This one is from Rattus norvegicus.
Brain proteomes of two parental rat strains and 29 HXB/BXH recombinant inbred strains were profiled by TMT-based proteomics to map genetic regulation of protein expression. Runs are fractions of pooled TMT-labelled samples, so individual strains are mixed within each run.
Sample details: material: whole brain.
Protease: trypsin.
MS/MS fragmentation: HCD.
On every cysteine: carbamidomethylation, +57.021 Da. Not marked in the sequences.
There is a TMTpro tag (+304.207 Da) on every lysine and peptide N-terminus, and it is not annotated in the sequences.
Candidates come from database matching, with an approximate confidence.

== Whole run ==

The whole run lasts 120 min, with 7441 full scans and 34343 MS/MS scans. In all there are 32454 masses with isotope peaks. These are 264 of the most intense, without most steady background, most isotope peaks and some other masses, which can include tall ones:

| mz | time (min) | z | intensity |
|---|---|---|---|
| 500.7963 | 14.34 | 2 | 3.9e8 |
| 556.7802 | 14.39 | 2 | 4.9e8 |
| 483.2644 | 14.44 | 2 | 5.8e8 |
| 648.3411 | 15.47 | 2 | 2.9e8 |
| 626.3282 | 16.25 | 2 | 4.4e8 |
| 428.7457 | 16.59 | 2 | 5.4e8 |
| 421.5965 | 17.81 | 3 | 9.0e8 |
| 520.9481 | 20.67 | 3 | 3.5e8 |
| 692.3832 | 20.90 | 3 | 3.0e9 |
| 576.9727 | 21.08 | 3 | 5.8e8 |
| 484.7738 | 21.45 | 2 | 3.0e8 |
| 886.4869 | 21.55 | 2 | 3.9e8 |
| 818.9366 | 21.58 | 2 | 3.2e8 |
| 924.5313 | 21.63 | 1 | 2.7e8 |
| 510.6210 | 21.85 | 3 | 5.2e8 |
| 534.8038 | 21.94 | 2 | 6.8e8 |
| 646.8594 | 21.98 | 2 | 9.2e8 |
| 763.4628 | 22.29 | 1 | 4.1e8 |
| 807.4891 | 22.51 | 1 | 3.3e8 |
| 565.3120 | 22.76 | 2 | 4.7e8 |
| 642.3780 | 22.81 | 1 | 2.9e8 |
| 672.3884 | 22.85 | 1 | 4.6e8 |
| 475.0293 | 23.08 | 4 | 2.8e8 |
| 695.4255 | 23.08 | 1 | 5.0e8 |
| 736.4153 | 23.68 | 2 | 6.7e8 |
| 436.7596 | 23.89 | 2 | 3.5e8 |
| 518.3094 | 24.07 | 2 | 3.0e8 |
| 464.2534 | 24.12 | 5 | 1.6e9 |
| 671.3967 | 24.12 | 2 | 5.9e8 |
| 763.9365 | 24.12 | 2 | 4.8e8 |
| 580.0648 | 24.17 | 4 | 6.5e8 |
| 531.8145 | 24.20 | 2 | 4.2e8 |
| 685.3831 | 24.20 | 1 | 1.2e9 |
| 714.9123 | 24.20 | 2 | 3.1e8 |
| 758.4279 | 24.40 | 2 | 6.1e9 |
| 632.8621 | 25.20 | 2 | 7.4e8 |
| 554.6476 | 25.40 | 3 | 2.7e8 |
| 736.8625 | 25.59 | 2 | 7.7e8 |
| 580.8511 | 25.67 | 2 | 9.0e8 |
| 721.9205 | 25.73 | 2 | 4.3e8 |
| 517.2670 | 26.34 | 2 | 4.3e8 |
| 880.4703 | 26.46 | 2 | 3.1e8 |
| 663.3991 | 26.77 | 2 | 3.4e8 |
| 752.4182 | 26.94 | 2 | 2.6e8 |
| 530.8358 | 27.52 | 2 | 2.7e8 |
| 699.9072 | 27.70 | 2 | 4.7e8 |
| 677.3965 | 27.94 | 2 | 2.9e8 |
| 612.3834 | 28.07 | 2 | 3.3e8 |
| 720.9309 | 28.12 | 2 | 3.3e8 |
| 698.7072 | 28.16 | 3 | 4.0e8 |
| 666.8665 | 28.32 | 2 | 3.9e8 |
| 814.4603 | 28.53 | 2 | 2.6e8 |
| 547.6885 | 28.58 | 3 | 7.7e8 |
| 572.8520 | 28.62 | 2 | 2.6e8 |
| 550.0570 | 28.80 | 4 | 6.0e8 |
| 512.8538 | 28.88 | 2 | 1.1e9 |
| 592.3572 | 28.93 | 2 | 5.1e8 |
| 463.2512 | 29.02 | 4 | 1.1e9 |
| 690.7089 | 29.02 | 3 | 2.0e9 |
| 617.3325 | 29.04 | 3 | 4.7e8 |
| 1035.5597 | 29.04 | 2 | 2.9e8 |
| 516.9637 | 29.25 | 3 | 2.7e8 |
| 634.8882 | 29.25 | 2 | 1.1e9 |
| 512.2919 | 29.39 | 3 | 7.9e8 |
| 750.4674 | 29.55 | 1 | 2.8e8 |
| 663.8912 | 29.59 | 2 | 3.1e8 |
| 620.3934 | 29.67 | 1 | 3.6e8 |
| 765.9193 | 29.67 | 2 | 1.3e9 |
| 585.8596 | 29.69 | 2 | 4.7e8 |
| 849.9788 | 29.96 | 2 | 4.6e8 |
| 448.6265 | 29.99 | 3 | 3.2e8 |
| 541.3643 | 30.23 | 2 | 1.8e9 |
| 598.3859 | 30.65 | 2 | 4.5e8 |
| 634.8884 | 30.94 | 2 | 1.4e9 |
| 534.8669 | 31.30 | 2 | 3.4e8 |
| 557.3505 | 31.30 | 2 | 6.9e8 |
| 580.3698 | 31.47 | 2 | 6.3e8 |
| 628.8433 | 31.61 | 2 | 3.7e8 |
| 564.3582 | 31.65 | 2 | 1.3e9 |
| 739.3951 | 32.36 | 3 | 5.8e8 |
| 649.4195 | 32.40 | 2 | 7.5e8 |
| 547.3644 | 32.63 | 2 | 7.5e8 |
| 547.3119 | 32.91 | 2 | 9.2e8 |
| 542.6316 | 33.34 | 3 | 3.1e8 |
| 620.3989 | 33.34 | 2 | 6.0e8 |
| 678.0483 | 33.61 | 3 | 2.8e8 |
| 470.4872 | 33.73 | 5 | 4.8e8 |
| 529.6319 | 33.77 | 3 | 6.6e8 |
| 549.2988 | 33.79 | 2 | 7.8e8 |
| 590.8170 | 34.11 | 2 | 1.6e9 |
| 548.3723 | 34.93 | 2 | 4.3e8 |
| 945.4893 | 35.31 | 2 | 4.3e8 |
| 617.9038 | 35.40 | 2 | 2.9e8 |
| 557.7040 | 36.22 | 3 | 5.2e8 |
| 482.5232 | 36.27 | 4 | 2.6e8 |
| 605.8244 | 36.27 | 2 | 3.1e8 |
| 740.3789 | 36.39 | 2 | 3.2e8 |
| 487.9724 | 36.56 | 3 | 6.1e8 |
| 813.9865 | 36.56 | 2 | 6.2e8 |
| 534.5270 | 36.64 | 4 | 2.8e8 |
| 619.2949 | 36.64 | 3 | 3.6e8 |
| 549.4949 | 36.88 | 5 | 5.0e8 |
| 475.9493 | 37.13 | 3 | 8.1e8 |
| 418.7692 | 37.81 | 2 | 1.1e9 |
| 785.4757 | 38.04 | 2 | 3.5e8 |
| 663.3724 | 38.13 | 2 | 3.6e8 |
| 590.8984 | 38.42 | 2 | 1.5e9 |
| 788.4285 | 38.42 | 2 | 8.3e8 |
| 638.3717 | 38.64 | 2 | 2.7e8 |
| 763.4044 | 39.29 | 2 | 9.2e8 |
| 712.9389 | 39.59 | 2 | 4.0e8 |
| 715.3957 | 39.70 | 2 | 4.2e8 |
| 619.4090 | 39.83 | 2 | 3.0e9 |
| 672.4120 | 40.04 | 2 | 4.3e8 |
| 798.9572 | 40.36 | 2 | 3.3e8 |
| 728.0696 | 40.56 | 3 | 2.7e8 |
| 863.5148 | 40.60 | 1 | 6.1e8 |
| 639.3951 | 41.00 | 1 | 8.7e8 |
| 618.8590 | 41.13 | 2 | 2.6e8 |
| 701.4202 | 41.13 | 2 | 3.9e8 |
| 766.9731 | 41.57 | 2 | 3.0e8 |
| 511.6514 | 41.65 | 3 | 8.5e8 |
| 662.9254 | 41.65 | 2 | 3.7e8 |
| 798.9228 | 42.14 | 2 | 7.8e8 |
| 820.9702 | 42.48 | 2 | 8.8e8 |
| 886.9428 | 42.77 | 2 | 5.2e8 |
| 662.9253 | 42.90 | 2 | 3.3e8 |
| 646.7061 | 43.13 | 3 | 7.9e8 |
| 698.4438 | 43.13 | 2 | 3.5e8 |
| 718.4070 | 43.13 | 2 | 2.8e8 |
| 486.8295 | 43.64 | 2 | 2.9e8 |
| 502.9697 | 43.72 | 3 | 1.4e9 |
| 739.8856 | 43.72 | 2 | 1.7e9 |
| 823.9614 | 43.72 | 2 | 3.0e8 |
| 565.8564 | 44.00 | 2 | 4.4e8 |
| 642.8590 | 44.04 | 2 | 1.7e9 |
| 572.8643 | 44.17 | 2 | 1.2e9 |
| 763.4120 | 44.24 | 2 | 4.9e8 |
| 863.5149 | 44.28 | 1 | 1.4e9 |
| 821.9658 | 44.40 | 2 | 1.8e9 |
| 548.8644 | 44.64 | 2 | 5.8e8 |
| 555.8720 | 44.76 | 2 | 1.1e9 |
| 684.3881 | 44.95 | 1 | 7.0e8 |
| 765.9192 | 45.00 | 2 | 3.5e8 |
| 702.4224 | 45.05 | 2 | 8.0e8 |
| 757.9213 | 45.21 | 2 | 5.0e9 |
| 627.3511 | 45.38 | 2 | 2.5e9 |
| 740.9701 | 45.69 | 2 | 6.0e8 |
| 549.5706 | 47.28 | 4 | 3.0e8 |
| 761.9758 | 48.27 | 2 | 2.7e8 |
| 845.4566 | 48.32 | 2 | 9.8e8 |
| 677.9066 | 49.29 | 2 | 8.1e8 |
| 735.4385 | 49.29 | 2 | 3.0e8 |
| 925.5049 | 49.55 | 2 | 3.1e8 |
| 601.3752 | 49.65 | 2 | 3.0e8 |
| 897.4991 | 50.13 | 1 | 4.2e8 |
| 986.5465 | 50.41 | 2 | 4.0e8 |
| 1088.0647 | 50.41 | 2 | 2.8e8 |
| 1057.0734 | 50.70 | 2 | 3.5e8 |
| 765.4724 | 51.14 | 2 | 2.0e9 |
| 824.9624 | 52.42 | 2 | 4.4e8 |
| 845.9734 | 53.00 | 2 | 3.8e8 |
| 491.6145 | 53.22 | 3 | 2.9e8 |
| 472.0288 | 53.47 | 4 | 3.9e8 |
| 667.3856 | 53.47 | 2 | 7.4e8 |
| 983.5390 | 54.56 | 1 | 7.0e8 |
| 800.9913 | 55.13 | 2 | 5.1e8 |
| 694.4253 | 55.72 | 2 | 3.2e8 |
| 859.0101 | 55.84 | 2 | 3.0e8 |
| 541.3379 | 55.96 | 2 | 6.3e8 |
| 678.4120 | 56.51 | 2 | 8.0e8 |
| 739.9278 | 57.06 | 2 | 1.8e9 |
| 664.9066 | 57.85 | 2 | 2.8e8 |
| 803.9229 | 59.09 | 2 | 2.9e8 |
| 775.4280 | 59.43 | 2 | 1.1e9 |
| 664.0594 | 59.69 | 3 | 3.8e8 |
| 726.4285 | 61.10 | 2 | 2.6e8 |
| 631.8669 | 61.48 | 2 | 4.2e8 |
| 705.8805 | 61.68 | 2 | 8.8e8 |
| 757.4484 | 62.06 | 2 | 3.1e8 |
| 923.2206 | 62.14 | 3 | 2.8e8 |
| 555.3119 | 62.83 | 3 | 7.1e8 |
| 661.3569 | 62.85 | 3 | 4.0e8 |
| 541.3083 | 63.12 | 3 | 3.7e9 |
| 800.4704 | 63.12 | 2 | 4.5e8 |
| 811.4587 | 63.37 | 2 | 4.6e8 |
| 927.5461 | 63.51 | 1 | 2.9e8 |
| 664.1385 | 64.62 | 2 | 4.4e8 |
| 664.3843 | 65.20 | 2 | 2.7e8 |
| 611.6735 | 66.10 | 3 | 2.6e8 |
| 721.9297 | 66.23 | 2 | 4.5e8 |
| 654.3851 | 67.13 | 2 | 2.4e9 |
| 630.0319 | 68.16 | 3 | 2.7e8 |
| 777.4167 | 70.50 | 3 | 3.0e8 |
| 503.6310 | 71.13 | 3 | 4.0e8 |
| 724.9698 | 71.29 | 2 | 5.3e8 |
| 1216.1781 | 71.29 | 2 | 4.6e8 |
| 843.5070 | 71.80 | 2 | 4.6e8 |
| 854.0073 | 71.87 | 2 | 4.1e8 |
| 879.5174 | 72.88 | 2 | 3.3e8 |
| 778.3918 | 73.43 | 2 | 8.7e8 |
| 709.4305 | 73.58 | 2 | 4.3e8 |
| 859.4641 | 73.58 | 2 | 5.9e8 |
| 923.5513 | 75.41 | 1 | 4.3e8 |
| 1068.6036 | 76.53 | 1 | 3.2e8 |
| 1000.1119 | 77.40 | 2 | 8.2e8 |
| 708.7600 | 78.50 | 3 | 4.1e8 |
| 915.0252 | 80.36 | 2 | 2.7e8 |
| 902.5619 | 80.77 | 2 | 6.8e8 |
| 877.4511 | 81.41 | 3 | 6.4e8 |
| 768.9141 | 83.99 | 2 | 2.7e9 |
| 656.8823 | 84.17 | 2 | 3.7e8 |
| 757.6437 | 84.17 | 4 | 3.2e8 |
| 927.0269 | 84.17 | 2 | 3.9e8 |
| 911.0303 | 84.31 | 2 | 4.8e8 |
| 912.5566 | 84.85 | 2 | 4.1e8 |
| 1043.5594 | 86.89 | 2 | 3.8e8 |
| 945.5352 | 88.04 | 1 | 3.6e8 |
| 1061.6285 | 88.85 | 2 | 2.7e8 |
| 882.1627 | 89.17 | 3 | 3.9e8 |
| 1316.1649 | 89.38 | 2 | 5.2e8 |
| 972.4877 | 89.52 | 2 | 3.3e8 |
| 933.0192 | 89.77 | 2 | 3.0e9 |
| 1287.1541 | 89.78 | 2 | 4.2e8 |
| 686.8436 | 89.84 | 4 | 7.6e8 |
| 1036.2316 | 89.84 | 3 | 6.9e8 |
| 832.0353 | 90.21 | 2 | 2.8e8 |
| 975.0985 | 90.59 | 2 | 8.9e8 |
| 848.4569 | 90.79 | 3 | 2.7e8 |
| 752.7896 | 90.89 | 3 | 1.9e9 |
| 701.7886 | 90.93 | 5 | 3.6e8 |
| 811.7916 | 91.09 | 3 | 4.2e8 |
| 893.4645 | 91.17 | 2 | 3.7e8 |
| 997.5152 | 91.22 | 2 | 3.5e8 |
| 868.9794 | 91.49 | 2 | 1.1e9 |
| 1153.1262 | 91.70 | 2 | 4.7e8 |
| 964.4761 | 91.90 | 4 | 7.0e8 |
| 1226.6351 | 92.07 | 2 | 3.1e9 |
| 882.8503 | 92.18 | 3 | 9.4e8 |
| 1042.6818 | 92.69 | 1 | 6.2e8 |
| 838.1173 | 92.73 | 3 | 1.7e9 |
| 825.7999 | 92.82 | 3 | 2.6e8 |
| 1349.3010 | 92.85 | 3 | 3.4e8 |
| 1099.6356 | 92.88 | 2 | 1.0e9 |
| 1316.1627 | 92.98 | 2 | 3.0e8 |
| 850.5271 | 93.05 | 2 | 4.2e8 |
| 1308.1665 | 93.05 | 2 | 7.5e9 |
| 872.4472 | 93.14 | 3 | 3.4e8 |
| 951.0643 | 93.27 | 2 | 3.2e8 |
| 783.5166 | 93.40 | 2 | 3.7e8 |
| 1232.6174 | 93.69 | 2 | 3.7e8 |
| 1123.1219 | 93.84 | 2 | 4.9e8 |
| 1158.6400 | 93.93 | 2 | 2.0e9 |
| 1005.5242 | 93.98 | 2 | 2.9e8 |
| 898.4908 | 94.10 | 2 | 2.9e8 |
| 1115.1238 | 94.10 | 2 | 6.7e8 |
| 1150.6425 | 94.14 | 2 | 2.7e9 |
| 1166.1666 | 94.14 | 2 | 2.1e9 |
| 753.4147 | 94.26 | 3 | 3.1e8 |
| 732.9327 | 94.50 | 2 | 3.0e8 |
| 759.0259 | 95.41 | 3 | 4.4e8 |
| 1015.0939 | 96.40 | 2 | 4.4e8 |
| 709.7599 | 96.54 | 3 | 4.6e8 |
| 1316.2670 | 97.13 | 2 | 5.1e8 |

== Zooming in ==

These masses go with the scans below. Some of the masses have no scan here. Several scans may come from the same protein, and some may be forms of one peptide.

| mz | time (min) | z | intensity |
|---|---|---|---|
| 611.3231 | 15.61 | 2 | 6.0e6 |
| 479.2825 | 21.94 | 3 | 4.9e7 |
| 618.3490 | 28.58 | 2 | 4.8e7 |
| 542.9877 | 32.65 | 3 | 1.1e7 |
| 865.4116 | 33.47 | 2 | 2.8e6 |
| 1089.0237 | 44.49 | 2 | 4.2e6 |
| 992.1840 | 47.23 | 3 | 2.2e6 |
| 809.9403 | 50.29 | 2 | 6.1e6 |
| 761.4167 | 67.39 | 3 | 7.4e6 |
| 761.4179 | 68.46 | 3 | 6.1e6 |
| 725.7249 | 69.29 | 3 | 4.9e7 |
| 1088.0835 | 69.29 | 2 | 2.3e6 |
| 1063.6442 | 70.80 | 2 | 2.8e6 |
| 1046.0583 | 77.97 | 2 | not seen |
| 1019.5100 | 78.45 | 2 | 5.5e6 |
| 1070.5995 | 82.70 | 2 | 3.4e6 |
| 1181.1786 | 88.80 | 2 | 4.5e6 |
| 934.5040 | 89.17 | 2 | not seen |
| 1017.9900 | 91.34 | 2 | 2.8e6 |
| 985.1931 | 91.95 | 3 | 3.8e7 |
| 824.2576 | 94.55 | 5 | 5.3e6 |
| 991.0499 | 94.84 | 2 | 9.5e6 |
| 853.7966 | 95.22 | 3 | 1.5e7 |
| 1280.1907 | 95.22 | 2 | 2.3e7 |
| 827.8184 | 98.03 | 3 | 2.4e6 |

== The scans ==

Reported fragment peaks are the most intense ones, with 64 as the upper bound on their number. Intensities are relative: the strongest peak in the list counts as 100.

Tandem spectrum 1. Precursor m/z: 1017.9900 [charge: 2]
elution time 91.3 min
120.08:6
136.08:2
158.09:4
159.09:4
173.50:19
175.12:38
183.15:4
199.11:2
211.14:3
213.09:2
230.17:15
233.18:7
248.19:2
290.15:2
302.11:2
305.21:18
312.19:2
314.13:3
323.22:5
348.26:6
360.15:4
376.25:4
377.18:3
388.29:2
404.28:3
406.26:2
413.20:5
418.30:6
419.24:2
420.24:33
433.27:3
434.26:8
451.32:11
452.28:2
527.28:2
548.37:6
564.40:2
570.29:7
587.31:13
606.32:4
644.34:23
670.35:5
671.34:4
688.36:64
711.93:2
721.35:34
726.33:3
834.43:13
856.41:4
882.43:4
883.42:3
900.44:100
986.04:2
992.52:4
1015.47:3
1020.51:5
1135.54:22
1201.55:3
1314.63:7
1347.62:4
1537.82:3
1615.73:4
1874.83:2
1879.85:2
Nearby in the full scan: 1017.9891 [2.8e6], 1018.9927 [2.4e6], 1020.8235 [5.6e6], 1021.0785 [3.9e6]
Ions assigned: y1 = 175.12, y2 = 290.15, y3 = 377.18, y5 = 587.31, y6 = 688.36, y8 = 900.44, y9 = 1015.47, y10 = 1201.55, y11 = 1314.63, y13 = 1615.73, b1 = 420.24, b2 = 606.32, b3 = 721.35, b4 = 834.43, b5 = 1020.51, b6 = 1135.54, b8 = 1347.62, y1-NH3 = 158.09, y3-NH3 = 360.15, y5-NH3 = 570.29, y6-H2O = 670.35, y6-NH3 = 671.34, y8-H2O = 882.43, y8-NH3 = 883.42, a5 = 992.52, internal-PL-CO = 183.15, internal-TP = 199.11, internal-PL = 211.14, internal-DP = 213.09, internal-WD = 302.11, internal-TPL = 312.19, internal-PDT = 314.13, internal-PLSD = 413.20, immonium W = 159.09, whole tag = 305.21
Candidate peptides: {"DWDLWDPDTPLSDR": "99%"}
Protein: Fucose kinase (Fcsk, A0ABK0LNN2)

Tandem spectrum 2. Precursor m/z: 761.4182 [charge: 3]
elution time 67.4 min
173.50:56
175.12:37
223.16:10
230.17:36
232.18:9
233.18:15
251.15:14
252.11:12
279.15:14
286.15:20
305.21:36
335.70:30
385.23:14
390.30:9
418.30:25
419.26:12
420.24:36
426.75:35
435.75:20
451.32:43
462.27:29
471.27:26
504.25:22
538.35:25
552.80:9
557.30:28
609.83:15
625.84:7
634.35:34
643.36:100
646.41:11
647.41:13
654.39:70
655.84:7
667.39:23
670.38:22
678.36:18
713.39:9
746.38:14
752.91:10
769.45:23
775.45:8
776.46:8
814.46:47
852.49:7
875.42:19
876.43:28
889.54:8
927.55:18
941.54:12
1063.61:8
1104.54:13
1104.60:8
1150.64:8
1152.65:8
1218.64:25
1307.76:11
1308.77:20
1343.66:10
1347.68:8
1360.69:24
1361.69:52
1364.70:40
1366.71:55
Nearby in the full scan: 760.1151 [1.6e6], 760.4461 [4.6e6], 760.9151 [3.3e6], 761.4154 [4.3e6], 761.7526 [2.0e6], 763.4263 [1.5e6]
Ions assigned: y1 = 451.32, y2 = 538.35, y3 = 667.39, y4 = 814.46, y5 = 927.55, b1 = 420.24, b2 = 557.30, b2(2+) = 279.15, b3 = 670.38, b3(2+) = 335.70, b4 = 769.45, b4(2+) = 385.23, b5(2+) = 435.75, b6 = 941.54, b6(2+) = 471.27, b7 = 1104.60, b7(2+) = 552.80, b8 = 1218.64, b8(2+) = 609.83, b9(2+) = 678.36, b5-H2O = 852.49, b5-H2O(2+) = 426.75, b6-H2O(2+) = 462.27, whole tag = 305.21
Candidate peptides: {"DHLVTAYNHLFESK": "99%"}
Protein: peptidylprolyl isomerase (Fkbp3, A0A8I6AGJ8)

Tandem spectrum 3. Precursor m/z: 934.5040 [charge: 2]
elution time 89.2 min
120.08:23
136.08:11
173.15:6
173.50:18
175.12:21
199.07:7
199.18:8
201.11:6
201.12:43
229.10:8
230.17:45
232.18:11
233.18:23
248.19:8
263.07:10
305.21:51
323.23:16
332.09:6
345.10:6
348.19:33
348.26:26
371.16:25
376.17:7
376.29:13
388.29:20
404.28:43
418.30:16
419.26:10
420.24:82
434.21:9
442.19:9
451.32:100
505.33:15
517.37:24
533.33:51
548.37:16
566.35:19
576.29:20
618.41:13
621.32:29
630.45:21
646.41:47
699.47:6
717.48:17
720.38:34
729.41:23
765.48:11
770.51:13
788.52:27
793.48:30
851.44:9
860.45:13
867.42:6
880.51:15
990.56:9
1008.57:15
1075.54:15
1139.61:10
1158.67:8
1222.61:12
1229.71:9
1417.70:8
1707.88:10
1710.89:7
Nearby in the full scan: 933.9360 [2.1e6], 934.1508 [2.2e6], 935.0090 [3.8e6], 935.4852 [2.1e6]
Ions assigned: y1 = 451.32, y2 = 566.35, y3 = 729.41, y4 = 860.45, y6 = 1075.54, y7 = 1222.61, b1 = 420.24, b2 = 533.33, b3 = 646.41, b4 = 793.48, b5 = 880.51, b6 = 1008.57, b7 = 1139.61, b9 = 1417.70, b6-H2O = 990.56, a2 = 505.33, a3 = 618.41, a4 = 765.48, internal-LFS = 348.19, immonium F = 120.08, immonium Y = 136.08, whole tag = 305.21
Candidate peptides: {"DLLFSQMYDK": "90%"}
Protein: VPS8 subunit of CORVET complex (Vps8, A0A8I5XWN5)

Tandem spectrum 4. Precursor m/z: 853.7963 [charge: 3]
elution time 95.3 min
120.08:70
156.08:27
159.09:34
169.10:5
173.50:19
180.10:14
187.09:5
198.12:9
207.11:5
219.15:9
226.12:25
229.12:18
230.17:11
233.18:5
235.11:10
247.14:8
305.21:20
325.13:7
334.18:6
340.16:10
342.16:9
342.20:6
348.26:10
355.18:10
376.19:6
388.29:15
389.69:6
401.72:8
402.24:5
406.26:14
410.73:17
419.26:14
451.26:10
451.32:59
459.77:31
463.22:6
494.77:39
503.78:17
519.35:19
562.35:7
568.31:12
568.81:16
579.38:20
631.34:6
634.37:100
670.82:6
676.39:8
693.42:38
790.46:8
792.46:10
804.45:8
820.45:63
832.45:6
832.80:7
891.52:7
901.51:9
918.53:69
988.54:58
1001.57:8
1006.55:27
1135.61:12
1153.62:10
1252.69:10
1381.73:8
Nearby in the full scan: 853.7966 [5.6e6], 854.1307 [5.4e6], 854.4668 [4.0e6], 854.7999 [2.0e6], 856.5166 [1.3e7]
Ions assigned: y1 = 451.32, y2 = 579.38, y3 = 693.42, y5 = 918.53, y5(2+) = 459.77, b1 = 406.26, b2 = 519.35, b3 = 634.37, b4 = 820.45, b6 = 1006.55, b7 = 1153.62, b8 = 1252.69, b9 = 1381.73, y2-NH3 = 562.35, y3-NH3 = 676.39, y4-NH3 = 804.45, y5-NH3(2+) = 451.26, y6-CH4SO = 1001.57, b5-H2O = 901.51, b6-H2O = 988.54, b7-H2O = 1135.61, a4 = 792.46, internal-PQ-CO = 198.12, internal-SF-CO = 207.11, internal-FV-CO = 219.15, internal-PQ = 226.12, internal-ID = 229.12, internal-SF = 235.11, internal-FV = 247.14, internal-VSF = 334.18, internal-PQN = 340.16, internal-VEI = 342.20, internal-FVE = 376.19, internal-SFVE = 463.22, immonium F = 120.08, immonium W = 159.09, whole tag = 305.21
Candidate peptides: {"TIDWVSFVEIM(+15.99)PQNQK": "99%"}
Protein: ATP synthase peripheral stalk subunit d, mitochondrial (Atp5pd, P31399)

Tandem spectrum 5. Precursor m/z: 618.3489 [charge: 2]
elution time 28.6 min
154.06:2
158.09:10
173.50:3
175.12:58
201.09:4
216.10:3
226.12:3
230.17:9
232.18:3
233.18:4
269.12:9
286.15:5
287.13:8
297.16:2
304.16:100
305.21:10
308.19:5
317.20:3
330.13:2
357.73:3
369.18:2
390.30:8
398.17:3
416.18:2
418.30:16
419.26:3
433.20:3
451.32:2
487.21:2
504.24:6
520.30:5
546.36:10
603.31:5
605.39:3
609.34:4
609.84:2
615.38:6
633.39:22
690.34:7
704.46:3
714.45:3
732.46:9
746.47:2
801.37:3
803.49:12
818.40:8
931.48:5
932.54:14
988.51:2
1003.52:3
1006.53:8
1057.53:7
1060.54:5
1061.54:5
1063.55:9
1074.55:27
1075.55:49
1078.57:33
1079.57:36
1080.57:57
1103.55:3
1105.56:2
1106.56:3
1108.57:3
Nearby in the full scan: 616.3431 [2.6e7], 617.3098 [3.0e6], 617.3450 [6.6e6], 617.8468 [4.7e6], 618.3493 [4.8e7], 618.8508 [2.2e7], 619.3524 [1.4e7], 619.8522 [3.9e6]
Ions assigned: y1 = 175.12, y2 = 304.16, y5 = 603.31, b1 = 419.26, b2 = 520.30, b3 = 633.39, b4 = 746.47, b6 = 932.54, y1-NH3 = 158.09, y2-H2O = 286.15, y2-NH3 = 287.13, b3-H2O = 615.38, a3 = 605.39, parent-H2O(2+) = 609.34, parent-NH3(2+) = 609.84, whole tag = 305.21
Candidate peptides: {"NTLLADER": "98%"}
Protein: Janus kinase and microtubule-interacting protein 1 (Jakmip1, Q3SWS9)

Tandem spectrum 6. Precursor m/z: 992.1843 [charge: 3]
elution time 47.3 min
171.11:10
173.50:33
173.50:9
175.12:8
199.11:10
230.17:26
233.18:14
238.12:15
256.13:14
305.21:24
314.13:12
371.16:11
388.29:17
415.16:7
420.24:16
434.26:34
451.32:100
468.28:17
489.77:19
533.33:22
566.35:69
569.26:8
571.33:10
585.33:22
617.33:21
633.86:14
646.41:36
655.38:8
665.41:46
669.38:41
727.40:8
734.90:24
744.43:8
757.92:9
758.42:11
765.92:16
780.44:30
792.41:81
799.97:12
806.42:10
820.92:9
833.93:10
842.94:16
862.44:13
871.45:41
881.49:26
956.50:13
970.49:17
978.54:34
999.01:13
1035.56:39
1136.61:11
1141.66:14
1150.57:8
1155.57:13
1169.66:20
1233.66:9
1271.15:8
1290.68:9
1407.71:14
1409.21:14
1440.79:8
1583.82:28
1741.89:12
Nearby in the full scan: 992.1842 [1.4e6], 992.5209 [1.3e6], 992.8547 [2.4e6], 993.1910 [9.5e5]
Ions assigned: y1 = 451.32, y2 = 566.35, y3 = 665.41, y4 = 780.44, y5 = 881.49, y6 = 978.54, y6(2+) = 489.77, y7 = 1035.56, y8 = 1136.61, y9 = 1233.66, y9(2+) = 617.33, y10 = 1290.68, y22(2+) = 1271.15, b1 = 434.26, b4 = 744.43, b8 = 1169.66, b8(2+) = 585.33, b9(2+) = 633.86, b10(2+) = 669.38, b11(2+) = 734.90, b12 = 1583.82, b12(2+) = 792.41, b13(2+) = 842.94, b14 = 1741.89, b14(2+) = 871.45, b16(2+) = 970.49, b17(2+) = 999.01, b20(2+) = 1155.57, b4-NH3 = 727.40, b13-H2O(2+) = 833.93, b14-H2O(2+) = 862.44, a8 = 1141.66, internal-PT-CO = 171.11, internal-PT = 199.11, internal-TGP-H2O = 238.12, internal-TGP = 256.13, internal-PTD = 314.13, internal-DTGP = 371.16, internal-PAMD = 415.16, internal-PTGPTD = 569.26, whole tag = 305.21
Candidate peptides: {"EGPRPLSQPAMDTGPTGPTDVDK": "99%"}
Protein: RCG51505, isoform CRA_a (Palm3, A6IYB5)

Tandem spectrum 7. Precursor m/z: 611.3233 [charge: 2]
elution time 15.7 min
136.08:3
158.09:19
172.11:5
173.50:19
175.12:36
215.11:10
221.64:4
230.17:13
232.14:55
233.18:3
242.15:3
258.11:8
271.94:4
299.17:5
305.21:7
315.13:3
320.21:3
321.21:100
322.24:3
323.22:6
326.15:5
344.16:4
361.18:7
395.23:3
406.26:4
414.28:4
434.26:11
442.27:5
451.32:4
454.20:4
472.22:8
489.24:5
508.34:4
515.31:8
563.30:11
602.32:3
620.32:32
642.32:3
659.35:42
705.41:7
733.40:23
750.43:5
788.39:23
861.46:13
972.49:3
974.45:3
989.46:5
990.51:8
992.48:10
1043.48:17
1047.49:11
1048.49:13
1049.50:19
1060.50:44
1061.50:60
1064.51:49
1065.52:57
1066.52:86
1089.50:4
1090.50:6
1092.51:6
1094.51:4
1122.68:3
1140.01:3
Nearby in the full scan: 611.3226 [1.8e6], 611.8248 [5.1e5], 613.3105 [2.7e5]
Ions assigned: y1 = 175.12, y2 = 232.14, y3 = 361.18, y4 = 489.24, y6 = 659.35, y7 = 788.39, b1 = 434.26, b2 = 563.30, b3 = 620.32, b4 = 733.40, b5 = 861.46, b6 = 990.51, y1-NH3 = 158.09, y2-NH3 = 215.11, y3-NH3 = 344.16, y4-NH3 = 472.22, y6-NH3 = 642.32, b6-H2O = 972.49, a1 = 406.26, a4 = 705.41, internal-GLQ = 299.17, internal-QEG = 315.13, whole tag = 305.21
Candidate peptides: {"EEGLQEGR": "99%"}
Protein: Coiled-coil domain containing 177 (Ccdc177, D4A8V2)

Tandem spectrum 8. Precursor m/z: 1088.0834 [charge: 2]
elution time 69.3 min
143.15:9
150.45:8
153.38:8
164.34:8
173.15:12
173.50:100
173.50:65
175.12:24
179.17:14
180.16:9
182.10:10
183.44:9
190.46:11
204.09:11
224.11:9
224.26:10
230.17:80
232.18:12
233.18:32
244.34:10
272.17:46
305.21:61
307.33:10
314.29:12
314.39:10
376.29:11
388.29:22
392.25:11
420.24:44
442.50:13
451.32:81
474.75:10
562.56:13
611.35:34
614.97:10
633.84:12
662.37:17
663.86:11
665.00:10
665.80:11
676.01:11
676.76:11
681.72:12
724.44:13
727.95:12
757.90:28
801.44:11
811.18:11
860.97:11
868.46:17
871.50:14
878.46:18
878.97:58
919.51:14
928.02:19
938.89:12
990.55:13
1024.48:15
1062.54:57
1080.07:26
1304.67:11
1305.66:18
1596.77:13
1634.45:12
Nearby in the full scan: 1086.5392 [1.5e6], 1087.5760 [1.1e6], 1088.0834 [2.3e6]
Ions assigned: y1 = 451.32, y2 = 611.35, y3 = 724.44, y4 = 871.50, y11(2+) = 878.46, b1 = 420.24, b3 = 662.37, b6 = 1062.54, b8 = 1304.67, b4-NH3 = 801.44, a1 = 392.25, whole tag = 305.21
Candidate peptides: {"DIEREDIEFICK": "99%"}
Protein: T-complex protein 1 subunit delta (Cct4, Q7TPB1)

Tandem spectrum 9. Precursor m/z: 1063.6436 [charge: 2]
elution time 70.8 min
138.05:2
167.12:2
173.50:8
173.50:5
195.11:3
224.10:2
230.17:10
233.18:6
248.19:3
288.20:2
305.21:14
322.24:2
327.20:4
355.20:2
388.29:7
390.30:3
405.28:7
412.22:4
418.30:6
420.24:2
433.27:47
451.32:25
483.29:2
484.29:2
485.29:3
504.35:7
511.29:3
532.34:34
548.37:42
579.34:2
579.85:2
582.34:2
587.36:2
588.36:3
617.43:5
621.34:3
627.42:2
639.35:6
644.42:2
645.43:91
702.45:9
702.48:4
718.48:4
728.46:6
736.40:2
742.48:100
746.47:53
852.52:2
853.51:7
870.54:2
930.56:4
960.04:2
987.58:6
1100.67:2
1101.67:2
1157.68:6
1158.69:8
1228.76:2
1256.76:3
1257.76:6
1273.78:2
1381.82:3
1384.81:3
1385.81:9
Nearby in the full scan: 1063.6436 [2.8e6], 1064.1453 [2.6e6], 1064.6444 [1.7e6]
Ions assigned: y1 = 451.32, y2 = 548.37, y4 = 742.48, y5 = 870.54, b1 = 433.27, b2 = 532.34, b3 = 645.43, b4 = 746.47, b6 = 930.56, b7 = 987.58, b8 = 1100.67, b9 = 1157.68, b10 = 1256.76, b11 = 1384.81, y5-NH3 = 853.51, b3-H2O = 627.42, b4-H2O = 728.46, a1 = 405.28, a2 = 504.35, a3 = 617.43, a4 = 718.48, a10 = 1228.76, internal-PP-CO = 167.12, internal-PP = 195.11, internal-GLGV = 327.20, internal-PSGL = 355.20, internal-PSGLG = 412.22, internal-PSGLGV = 511.29, whole tag = 305.21, b8 isotope = 1101.67, b9 isotope = 1158.69
Candidate peptides: {"QVLTPSGLGVQPPPK": "99%"}
Protein: Kelch domain containing 4 (Klhdc4, D3ZU48)

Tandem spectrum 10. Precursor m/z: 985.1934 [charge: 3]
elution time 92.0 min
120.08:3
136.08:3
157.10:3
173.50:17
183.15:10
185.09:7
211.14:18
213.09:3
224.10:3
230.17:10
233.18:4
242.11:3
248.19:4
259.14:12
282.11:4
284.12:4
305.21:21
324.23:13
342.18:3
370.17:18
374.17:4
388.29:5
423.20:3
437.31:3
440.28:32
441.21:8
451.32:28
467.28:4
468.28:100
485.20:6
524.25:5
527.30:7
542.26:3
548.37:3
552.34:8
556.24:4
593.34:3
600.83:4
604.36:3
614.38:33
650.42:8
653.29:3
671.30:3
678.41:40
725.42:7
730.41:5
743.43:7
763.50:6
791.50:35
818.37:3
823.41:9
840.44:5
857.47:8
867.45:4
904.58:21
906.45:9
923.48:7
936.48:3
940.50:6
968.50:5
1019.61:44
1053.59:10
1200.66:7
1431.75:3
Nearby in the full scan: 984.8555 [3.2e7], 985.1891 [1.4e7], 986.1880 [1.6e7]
Ions assigned: y1 = 451.32, y2 = 614.38, y3 = 743.43, y4 = 857.47, b1 = 468.28, b3 = 678.41, b4 = 791.50, b5 = 904.58, b6 = 1019.61, y3-H2O = 725.42, y4-NH3 = 840.44, y5-CH4SO = 940.50, y6-CH4SO = 1053.59, y7-CH4SO = 1200.66, a1 = 440.28, a3 = 650.42, a4 = 763.50, internal-PS-CO = 157.10, internal-PL-CO = 183.15, internal-PS = 185.09, internal-PL = 211.14, internal-DP = 213.09, internal-PSG-H2O = 224.10, internal-PSG = 242.11, internal-PLI = 324.23, internal-PSGQ = 370.17, internal-PLII = 437.31, internal-PSGQA = 441.21, internal-PSGQAT = 542.26, internal-PLIID = 552.34, immonium F = 120.08, immonium Y = 136.08, whole tag = 305.21
Candidate peptides: {"YPLIIDPSGQATEFIM(+15.99)NEYK": "90%"}
Protein: Cytoplasmic dynein 1 heavy chain 1 (Dync1h1, P38650)

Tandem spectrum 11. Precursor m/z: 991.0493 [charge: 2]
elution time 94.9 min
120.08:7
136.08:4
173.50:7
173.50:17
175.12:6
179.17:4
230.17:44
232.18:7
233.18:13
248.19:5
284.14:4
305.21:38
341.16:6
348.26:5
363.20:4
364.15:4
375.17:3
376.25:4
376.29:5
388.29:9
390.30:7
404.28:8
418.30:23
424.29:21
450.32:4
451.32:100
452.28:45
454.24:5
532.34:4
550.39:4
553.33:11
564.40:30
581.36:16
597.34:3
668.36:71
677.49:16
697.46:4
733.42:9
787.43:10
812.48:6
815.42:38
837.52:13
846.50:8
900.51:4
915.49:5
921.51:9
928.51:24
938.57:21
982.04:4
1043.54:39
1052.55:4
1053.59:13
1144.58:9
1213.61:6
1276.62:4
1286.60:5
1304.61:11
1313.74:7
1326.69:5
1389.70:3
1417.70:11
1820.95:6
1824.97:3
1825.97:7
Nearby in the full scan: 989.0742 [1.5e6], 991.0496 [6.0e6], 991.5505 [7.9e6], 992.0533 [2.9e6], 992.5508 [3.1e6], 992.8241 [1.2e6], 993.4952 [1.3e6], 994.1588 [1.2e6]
Ions assigned: y1 = 451.32, y2 = 564.40, y3 = 677.49, y4 = 837.52, y5 = 938.57, y6 = 1053.59, y8 = 1313.74, b1 = 452.28, b2 = 553.33, b3 = 668.36, b4 = 815.42, b5 = 928.51, b6 = 1043.54, b7 = 1144.58, b8 = 1304.61, b9 = 1417.70, b8-H2O = 1286.60, a1 = 424.29, a4 = 787.43, a5 = 900.51, a8 = 1276.62, a9 = 1389.70, parent-H2O(2+) = 982.04, internal-TDF = 364.15, internal-TCL = 375.17, immonium F = 120.08, whole tag = 305.21
Candidate peptides: {"FTDFIDTCLIK": "99%"}
Protein: Misshapen-like kinase 1 (Mink1, F1LP90)

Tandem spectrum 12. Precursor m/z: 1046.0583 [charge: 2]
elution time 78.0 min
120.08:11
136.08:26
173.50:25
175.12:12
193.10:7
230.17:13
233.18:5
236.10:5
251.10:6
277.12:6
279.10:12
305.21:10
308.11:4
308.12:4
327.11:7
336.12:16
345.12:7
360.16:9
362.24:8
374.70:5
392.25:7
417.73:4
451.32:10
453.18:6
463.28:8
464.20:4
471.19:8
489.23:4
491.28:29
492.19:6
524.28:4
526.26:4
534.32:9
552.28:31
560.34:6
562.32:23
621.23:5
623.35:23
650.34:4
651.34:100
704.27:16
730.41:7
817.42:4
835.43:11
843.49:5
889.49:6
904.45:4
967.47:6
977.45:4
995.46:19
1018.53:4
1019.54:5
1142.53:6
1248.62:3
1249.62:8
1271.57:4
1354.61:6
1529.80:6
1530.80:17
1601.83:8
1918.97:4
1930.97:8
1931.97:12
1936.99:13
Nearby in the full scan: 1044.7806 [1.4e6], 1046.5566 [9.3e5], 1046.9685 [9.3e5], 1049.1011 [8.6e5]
Ions assigned: y1 = 175.12, y8 = 889.49, y9 = 1018.53, y11 = 1248.62, y14 = 1529.80, b1 = 362.24, b2 = 491.28, b3 = 562.32, b5 = 730.41, b6 = 843.49, a2 = 463.28, a3 = 534.32, whole tag = 305.21, y9 isotope = 1019.54
Candidate peptides: {"GEAPAITEETLCVGLAR": "99%"}
Protein: diphthine methyl ester synthase (Dph5, F7F6W5)

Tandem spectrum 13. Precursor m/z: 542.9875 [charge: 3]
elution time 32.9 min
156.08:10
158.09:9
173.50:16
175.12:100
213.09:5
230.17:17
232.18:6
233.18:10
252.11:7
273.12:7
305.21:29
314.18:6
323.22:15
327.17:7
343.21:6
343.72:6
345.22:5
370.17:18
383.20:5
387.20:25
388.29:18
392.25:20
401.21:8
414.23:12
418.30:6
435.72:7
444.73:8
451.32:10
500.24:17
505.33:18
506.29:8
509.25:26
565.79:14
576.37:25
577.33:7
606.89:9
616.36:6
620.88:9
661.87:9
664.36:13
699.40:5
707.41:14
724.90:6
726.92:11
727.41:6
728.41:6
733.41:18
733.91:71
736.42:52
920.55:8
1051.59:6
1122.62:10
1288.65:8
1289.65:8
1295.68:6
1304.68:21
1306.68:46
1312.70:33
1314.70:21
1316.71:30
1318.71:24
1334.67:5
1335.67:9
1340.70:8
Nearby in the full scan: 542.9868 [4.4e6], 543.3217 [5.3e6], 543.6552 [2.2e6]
Ions assigned: y1 = 175.12, y3 = 387.20, y5 = 920.55, y6 = 1051.59, y7 = 1122.62, b1 = 392.25, b2 = 505.33, b3 = 576.37, b4 = 707.41, b6(2+) = 620.88, b8(2+) = 726.92, y1-NH3 = 158.09, y2-NH3 = 273.12, y3-NH3 = 370.17, whole tag = 305.21
Candidate peptides: {"SLAMTKPDR": "99%"}
Protein: Cytoplasmic dynein 1 heavy chain 1 (Dync1h1, P38650)

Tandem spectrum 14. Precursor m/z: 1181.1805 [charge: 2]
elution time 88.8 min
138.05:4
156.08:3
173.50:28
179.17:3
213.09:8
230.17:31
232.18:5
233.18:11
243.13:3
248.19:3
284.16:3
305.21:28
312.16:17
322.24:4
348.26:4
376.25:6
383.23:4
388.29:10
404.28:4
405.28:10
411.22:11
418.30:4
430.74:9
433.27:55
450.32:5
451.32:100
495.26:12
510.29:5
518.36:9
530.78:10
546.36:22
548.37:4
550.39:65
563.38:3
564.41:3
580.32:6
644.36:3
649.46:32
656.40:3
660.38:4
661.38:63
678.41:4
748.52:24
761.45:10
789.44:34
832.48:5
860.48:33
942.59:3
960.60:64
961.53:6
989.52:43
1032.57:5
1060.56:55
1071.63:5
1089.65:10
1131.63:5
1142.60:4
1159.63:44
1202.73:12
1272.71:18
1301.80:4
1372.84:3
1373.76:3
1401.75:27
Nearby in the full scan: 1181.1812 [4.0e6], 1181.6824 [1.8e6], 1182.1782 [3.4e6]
Ions assigned: y1 = 451.32, y2 = 550.39, y3 = 649.46, y4 = 748.52, y6 = 960.60, y7 = 1089.65, y8 = 1202.73, y9 = 1301.80, y10 = 1372.84, b1 = 433.27, b2 = 546.36, b3 = 661.38, b4 = 789.44, b5 = 860.48, b6 = 989.52, b7 = 1060.56, b8 = 1159.63, b9 = 1272.71, b10 = 1401.75, y6-H2O = 942.59, y7-H2O = 1071.63, y10-NH3(2+) = 678.41, b3-NH3 = 644.36, b8-NH3 = 1142.60, a1 = 405.28, a2 = 518.36, a4 = 761.45, a5 = 832.48, a6 = 961.53, a7 = 1032.57, a8 = 1131.63, a10 = 1373.76, internal-PD = 213.09, internal-LE = 243.13, internal-PDV = 312.16, internal-PDVV = 411.22, internal-PDVVV = 510.29, whole tag = 305.21
Candidate peptides: {"QLDQAEAVLEPDVVVK": "99%"}
Protein: Selenoprotein S (Selenos, Q8VHV8)

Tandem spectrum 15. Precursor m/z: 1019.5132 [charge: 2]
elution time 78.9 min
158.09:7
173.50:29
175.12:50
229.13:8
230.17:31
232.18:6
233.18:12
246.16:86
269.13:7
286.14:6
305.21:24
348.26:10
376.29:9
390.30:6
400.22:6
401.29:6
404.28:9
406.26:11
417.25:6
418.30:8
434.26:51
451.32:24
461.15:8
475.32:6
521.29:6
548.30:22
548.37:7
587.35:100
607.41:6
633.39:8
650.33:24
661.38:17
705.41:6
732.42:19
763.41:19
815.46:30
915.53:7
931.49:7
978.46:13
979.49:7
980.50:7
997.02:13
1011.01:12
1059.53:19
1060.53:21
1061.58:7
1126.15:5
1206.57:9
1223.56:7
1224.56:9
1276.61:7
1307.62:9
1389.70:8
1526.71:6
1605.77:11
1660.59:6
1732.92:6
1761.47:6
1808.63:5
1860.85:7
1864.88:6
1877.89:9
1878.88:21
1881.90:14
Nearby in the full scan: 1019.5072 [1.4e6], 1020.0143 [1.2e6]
Ions assigned: y1 = 175.12, y3 = 417.25, y5 = 587.35, y7 = 815.46, y9 = 1059.53, b1 = 434.26, b2 = 521.29, b3 = 650.33, b4 = 763.41, b6 = 979.49, b8 = 1223.56, y1-NH3 = 158.09, y3-NH3 = 400.22, a1 = 406.26, parent-NH3(2+) = 1011.01, internal-IDG = 286.14, internal-TDED = 461.15, whole tag = 305.21, b6 isotope = 980.50, y9 isotope = 1060.53, b8 isotope = 1224.56
Candidate peptides: {"ESEITDEDIDGILER": "99%"}
Protein: SWI/SNF related, matrix associated, actin dependent regulator of chromatin, subfamily a, member 5 (Smarca5, A0A8I5ZQQ5)

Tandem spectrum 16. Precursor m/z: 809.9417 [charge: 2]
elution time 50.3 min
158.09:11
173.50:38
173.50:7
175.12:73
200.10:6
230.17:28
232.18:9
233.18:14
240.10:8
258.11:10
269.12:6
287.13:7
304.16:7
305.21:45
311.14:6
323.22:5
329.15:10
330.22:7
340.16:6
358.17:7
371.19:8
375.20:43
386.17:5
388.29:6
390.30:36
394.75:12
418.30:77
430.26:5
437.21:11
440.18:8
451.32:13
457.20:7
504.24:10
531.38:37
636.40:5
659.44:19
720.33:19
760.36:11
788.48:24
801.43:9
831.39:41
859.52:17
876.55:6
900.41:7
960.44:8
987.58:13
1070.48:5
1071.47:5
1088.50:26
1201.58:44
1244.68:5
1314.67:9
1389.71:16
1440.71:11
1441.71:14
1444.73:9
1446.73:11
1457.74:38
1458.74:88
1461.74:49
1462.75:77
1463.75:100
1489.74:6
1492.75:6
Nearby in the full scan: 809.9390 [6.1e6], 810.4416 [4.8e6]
Ions assigned: y1 = 175.12, y2 = 304.16, y3 = 375.20, y4 = 504.24, y6 = 760.36, y7 = 831.39, y8 = 960.44, y9 = 1088.50, y10 = 1201.58, b1 = 418.30, b2 = 531.38, b3 = 659.44, b4 = 788.48, b5 = 859.52, b6 = 987.58, b8 = 1244.68, y1-NH3 = 158.09, y2-NH3 = 287.13, y3-NH3 = 358.17, y9-H2O = 1070.48, y9-NH3 = 1071.47, a1 = 390.30, parent-NH3(2+) = 801.43, internal-AQ = 200.10, internal-QE-H2O = 240.10, internal-QE = 258.11, internal-QEA-H2O = 311.14, internal-QEA = 329.15, internal-IQE = 371.19, internal-QQE = 386.17, internal-QEAQ = 457.20, whole tag = 305.21
Candidate peptides: {"LIQEAQQEAER": "99%"}
Protein: Ubiquitin-associated protein 1 (Ubap1, Q5XIS7)

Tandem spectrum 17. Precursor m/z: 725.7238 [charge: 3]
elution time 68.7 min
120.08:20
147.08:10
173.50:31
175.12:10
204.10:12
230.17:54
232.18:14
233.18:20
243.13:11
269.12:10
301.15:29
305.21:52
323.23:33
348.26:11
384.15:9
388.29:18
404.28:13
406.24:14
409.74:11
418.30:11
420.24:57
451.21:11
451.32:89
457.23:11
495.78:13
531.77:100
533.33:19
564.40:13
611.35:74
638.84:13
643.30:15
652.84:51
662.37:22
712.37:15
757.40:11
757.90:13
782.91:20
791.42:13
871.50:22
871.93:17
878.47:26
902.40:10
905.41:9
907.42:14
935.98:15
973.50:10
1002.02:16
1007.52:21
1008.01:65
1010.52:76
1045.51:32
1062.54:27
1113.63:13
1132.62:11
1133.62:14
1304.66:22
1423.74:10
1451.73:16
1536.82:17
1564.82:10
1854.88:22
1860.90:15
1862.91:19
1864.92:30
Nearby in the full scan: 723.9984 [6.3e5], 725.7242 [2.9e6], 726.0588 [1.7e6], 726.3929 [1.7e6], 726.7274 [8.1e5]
The same neutral mass as scan 8, in a different charge state. Recurring here: scan 8's b1, b3, b6, b8, y1, y2, y4 and y11(2+).
Ions assigned: y1 = 451.32, y2 = 611.35, y4 = 871.50, y6 = 1113.63, y9(2+) = 757.40, y11(2+) = 878.47, b1 = 420.24, b2 = 533.33, b3 = 662.37, b4(2+) = 409.74, b6 = 1062.54, b6(2+) = 531.77, b8 = 1304.66, b8(2+) = 652.84, b9 = 1451.73, b10 = 1564.82, b10(2+) = 782.91, b6-NH3 = 1045.51, a9 = 1423.74, a10 = 1536.82, internal-IE = 243.13, immonium F = 120.08, whole tag = 305.21, y9(2+) isotope = 757.90
Candidate peptides: {"DIEREDIEFICK": "99%"}
Protein: T-complex protein 1 subunit delta (Cct4, Q7TPB1)

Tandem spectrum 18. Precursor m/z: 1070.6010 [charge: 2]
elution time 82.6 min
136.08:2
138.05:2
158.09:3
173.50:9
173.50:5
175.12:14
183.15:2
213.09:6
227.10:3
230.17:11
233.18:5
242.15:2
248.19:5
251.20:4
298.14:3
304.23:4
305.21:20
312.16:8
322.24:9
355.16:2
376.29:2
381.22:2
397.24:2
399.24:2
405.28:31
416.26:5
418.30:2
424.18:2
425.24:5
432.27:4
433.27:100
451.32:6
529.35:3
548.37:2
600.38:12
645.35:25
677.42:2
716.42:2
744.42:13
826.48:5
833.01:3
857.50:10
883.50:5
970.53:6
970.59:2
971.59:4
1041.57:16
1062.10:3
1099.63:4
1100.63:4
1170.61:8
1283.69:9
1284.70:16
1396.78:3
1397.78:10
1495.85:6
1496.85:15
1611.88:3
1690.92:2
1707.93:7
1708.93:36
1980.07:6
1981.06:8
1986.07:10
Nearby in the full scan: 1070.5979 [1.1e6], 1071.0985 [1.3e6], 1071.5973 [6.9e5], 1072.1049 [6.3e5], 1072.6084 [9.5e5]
Ions assigned: y1 = 175.12, y3 = 416.26, y4 = 529.35, y5 = 600.38, y7 = 826.48, y8 = 883.50, y9 = 970.53, y10 = 1041.57, y11 = 1170.61, y12 = 1283.69, y13 = 1396.78, y14 = 1495.85, y16 = 1707.93, b1 = 433.27, b3 = 645.35, b4 = 744.42, b5 = 857.50, b6 = 970.59, b7 = 1099.63, y1-NH3 = 158.09, y3-NH3 = 399.24, a1 = 405.28, a4 = 716.42, internal-PD = 213.09, internal-PE = 227.10, internal-IQ = 242.15, internal-PEA = 298.14, internal-PDV = 312.16, internal-GPEA = 355.16, internal-PDVI = 425.24, whole tag = 305.21, b7 isotope = 1100.63
Candidate peptides: {"QPDVILEASGPEAIQIR": "99%"}
Protein: Utrophin (Utrn, G3V7L1)

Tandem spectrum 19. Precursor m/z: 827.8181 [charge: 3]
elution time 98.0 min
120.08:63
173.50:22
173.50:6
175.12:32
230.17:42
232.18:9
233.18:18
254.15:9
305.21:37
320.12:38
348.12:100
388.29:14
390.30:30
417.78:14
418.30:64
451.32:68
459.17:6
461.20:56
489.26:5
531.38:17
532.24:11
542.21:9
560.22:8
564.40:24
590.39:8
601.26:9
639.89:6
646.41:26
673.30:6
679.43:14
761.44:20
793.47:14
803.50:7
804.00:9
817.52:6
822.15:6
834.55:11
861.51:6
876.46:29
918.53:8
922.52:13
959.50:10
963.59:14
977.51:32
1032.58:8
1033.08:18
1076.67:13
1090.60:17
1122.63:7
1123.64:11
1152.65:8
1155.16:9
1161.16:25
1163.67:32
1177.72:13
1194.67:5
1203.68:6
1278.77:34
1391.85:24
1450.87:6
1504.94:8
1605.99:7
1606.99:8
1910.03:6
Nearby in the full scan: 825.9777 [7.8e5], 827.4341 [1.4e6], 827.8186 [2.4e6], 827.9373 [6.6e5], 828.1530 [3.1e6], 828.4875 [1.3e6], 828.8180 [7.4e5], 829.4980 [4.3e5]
Ions assigned: y1 = 175.12, y4 = 834.55, y4(2+) = 417.78, y5 = 963.59, y6 = 1076.67, y7 = 1177.72, y8 = 1278.77, y8(2+) = 639.89, y9 = 1391.85, y10 = 1504.94, y11 = 1605.99, y11(2+) = 803.50, y13(2+) = 918.53, y15(2+) = 1032.58, b1 = 418.30, b2 = 531.38, b3 = 646.41, b4 = 761.44, b5 = 876.46, b6 = 977.51, b7 = 1090.60, b8 = 1203.68, y2-NH3 = 590.39, y4-NH3 = 817.52, b6-H2O = 959.50, a1 = 390.30, parent-NH3(3+) = 822.15, internal-LDDD = 459.17, whole tag = 305.21, y11(2+) isotope = 804.00, y15(2+) isotope = 1033.08, y11 isotope = 1606.99
Candidate peptides: {"ILDDDTIITTLENLKR": "99%"}
Protein: Cytoplasmic dynein 1 heavy chain 1 (Dync1h1, P38650)

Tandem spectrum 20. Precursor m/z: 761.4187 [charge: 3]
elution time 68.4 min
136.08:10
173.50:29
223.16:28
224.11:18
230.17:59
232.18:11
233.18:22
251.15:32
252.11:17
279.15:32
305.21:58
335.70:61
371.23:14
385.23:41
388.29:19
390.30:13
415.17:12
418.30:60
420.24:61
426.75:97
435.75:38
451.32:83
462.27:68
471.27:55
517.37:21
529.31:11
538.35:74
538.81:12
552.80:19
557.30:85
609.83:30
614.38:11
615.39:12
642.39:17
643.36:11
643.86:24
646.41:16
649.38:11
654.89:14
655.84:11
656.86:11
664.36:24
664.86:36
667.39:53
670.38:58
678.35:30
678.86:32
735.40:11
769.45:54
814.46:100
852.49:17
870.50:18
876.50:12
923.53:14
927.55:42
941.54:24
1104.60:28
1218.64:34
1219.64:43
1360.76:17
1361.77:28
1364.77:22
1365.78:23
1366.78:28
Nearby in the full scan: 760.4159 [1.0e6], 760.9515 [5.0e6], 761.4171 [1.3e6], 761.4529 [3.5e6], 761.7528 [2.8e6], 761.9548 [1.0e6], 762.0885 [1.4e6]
The same precursor as scan 2. The peaks in common include that scan's b8, b8(2+), b9(2+), y1, y2, y3, y4 and y5.
Ions assigned: y1 = 451.32, y2 = 538.35, y3 = 667.39, y4 = 814.46, y5 = 927.55, b1 = 420.24, b2 = 557.30, b2(2+) = 279.15, b3 = 670.38, b3(2+) = 335.70, b4 = 769.45, b4(2+) = 385.23, b5 = 870.50, b5(2+) = 435.75, b6 = 941.54, b6(2+) = 471.27, b7 = 1104.60, b7(2+) = 552.80, b8 = 1218.64, b8(2+) = 609.83, b9(2+) = 678.35, y3-H2O = 649.38, b5-H2O = 852.49, b5-H2O(2+) = 426.75, b6-H2O = 923.53, b6-H2O(2+) = 462.27, a2 = 529.31, a3 = 642.39, internal-HL-CO = 223.16, internal-NH-CO = 224.11, internal-HL = 251.15, internal-NH = 252.11, internal-YNH = 415.17, immonium Y = 136.08, whole tag = 305.21, b9(2+) isotope = 678.86, b8 isotope = 1219.64
Candidate peptides: {"DHLVTAYNHLFESK": "99%"}
Protein: peptidylprolyl isomerase (Fkbp3, A0A8I6AGJ8)

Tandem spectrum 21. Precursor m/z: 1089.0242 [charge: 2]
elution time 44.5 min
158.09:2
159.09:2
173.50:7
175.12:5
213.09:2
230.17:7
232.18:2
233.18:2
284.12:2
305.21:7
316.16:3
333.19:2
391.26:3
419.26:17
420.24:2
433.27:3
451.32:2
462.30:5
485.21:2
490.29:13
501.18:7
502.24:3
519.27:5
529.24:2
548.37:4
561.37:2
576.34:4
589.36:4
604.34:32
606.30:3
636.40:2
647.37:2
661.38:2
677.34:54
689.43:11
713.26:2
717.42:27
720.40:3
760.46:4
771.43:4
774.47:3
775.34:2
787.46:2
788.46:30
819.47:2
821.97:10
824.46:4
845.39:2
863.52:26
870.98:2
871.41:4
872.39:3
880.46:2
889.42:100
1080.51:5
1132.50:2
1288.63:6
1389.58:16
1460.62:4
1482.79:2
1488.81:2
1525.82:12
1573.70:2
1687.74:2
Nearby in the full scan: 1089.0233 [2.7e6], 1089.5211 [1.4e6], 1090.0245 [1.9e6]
Ions assigned: y1 = 175.12, y3 = 333.19, y4 = 519.27, y5 = 606.30, y6 = 677.34, y8 = 889.42, y11 = 1132.50, y13 = 1389.58, y14 = 1460.62, y15 = 1573.70, y16 = 1687.74, b1 = 419.26, b2 = 490.29, b3 = 604.34, b4 = 717.42, b5 = 788.46, b10 = 1288.63, y1-NH3 = 158.09, y3-NH3 = 316.16, y4-NH3 = 502.24, y7-NH3 = 775.34, y8-H2O = 871.41, y8-NH3 = 872.39, y10-H2O(2+) = 529.24, b5-NH3 = 771.43, a1 = 391.26, a2 = 462.30, a3 = 576.34, a4 = 689.43, a5 = 760.46, parent-NH3(2+) = 1080.51, internal-DP = 213.09, internal-ADP = 284.12, internal-PCGAD = 501.18, immonium W = 159.09, whole tag = 305.21
Candidate peptides: {"NANLAPCGADPDASWGTR": "99%"}
Protein: Actin-binding LIM protein 2 (Ablim2, Q6KC51)

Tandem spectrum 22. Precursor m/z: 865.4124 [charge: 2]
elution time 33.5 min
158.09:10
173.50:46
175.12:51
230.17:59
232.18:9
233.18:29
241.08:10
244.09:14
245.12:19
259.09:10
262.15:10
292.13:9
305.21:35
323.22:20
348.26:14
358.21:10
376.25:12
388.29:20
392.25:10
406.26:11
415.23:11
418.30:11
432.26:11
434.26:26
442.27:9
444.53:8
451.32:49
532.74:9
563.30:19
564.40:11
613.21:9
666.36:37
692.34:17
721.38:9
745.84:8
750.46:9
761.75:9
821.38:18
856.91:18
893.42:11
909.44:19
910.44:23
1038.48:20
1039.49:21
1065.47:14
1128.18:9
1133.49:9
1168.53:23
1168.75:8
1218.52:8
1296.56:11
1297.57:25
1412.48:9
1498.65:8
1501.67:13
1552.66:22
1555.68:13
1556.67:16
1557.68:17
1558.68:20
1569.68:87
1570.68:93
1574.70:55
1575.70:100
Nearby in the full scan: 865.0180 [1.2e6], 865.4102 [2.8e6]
Ions assigned: y1 = 175.12, y2 = 262.15, y4 = 432.26, y6 = 666.36, y8 = 909.44, y9 = 1038.48, y11 = 1296.56, b1 = 434.26, b2 = 563.30, b3 = 692.34, b4 = 821.38, y1-NH3 = 158.09, y2-NH3 = 245.12, y3-NH3 = 358.21, y4-NH3 = 415.23, b7-H2O = 1133.49, a1 = 406.26, parent-NH3(2+) = 856.91, internal-SFG = 292.13, whole tag = 305.21, y9 isotope = 1039.49
Candidate peptides: {"EEEENESFGLSR": "99%"}
Protein: Nexilin (Nexn, Q9Z2J4)

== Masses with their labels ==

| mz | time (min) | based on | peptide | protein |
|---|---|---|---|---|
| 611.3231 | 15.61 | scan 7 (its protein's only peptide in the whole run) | EEGLQEGR | Ccdc177 (rests on one peptide) |
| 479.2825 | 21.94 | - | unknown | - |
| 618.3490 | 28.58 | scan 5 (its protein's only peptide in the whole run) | NTLLADER | Jakmip1 (rests on one peptide) |
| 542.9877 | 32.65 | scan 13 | SLAMTKPDR | Dync1h1 |
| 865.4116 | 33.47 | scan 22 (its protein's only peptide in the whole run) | EEEENESFGLSR | Nexn (rests on one peptide) |
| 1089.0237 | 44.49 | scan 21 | NANLAPCGADPDASWGTR | Ablim2 |
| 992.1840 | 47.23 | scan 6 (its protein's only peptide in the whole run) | EGPRPLSQPAMDTGPTGPTDVDK | Palm3 (rests on one peptide) |
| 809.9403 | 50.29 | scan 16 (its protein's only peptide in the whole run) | LIQEAQQEAER | Ubap1 (rests on one peptide) |
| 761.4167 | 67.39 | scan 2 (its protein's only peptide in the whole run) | DHLVTAYNHLFESK | Fkbp3 (rests on one peptide) |
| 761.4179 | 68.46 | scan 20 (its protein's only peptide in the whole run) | DHLVTAYNHLFESK | Fkbp3 (rests on one peptide) |
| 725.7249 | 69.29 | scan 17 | DIEREDIEFICK | Cct4 |
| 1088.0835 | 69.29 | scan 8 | DIEREDIEFICK | Cct4 |
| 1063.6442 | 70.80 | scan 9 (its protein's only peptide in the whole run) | QVLTPSGLGVQPPPK | Klhdc4 (rests on one peptide) |
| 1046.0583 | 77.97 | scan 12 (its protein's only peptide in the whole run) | GEAPAITEETLCVGLAR | Dph5 (rests on one peptide) |
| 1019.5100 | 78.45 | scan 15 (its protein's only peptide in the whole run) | ESEITDEDIDGILER | Smarca5 (rests on one peptide) |
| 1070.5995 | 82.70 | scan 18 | QPDVILEASGPEAIQIR | Utrn |
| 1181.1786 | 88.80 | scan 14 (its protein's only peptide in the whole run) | QLDQAEAVLEPDVVVK | Selenos (rests on one peptide) |
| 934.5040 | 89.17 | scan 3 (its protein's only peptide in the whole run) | DLLFSQMYDK | Vps8 (rests on one peptide) |
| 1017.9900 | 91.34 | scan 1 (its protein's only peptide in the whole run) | DWDLWDPDTPLSDR | Fcsk (rests on one peptide) |
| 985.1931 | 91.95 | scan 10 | YPLIIDPSGQATEFIM(+15.99)NEYK | Dync1h1 |
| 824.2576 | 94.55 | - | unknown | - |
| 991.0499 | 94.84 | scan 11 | FTDFIDTCLIK | Mink1 |
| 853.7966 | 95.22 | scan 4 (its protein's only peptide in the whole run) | TIDWVSFVEIM(+15.99)PQNQK | Atp5pd (rests on one peptide) |
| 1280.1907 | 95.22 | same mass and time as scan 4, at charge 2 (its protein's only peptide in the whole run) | TIDWVSFVEIM(+15.99)PQNQK | Atp5pd (rests on one peptide) |
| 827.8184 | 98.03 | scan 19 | ILDDDTIITTLENLKR | Dync1h1 |

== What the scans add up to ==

- Scans 10, 13 and 19: 3 peptides of Cytoplasmic dynein 1 heavy chain 1 (Dync1h1, P38650). These scans cover residues 2036-2044, 3584-3603 and 3758-3773 of its 4644 residues.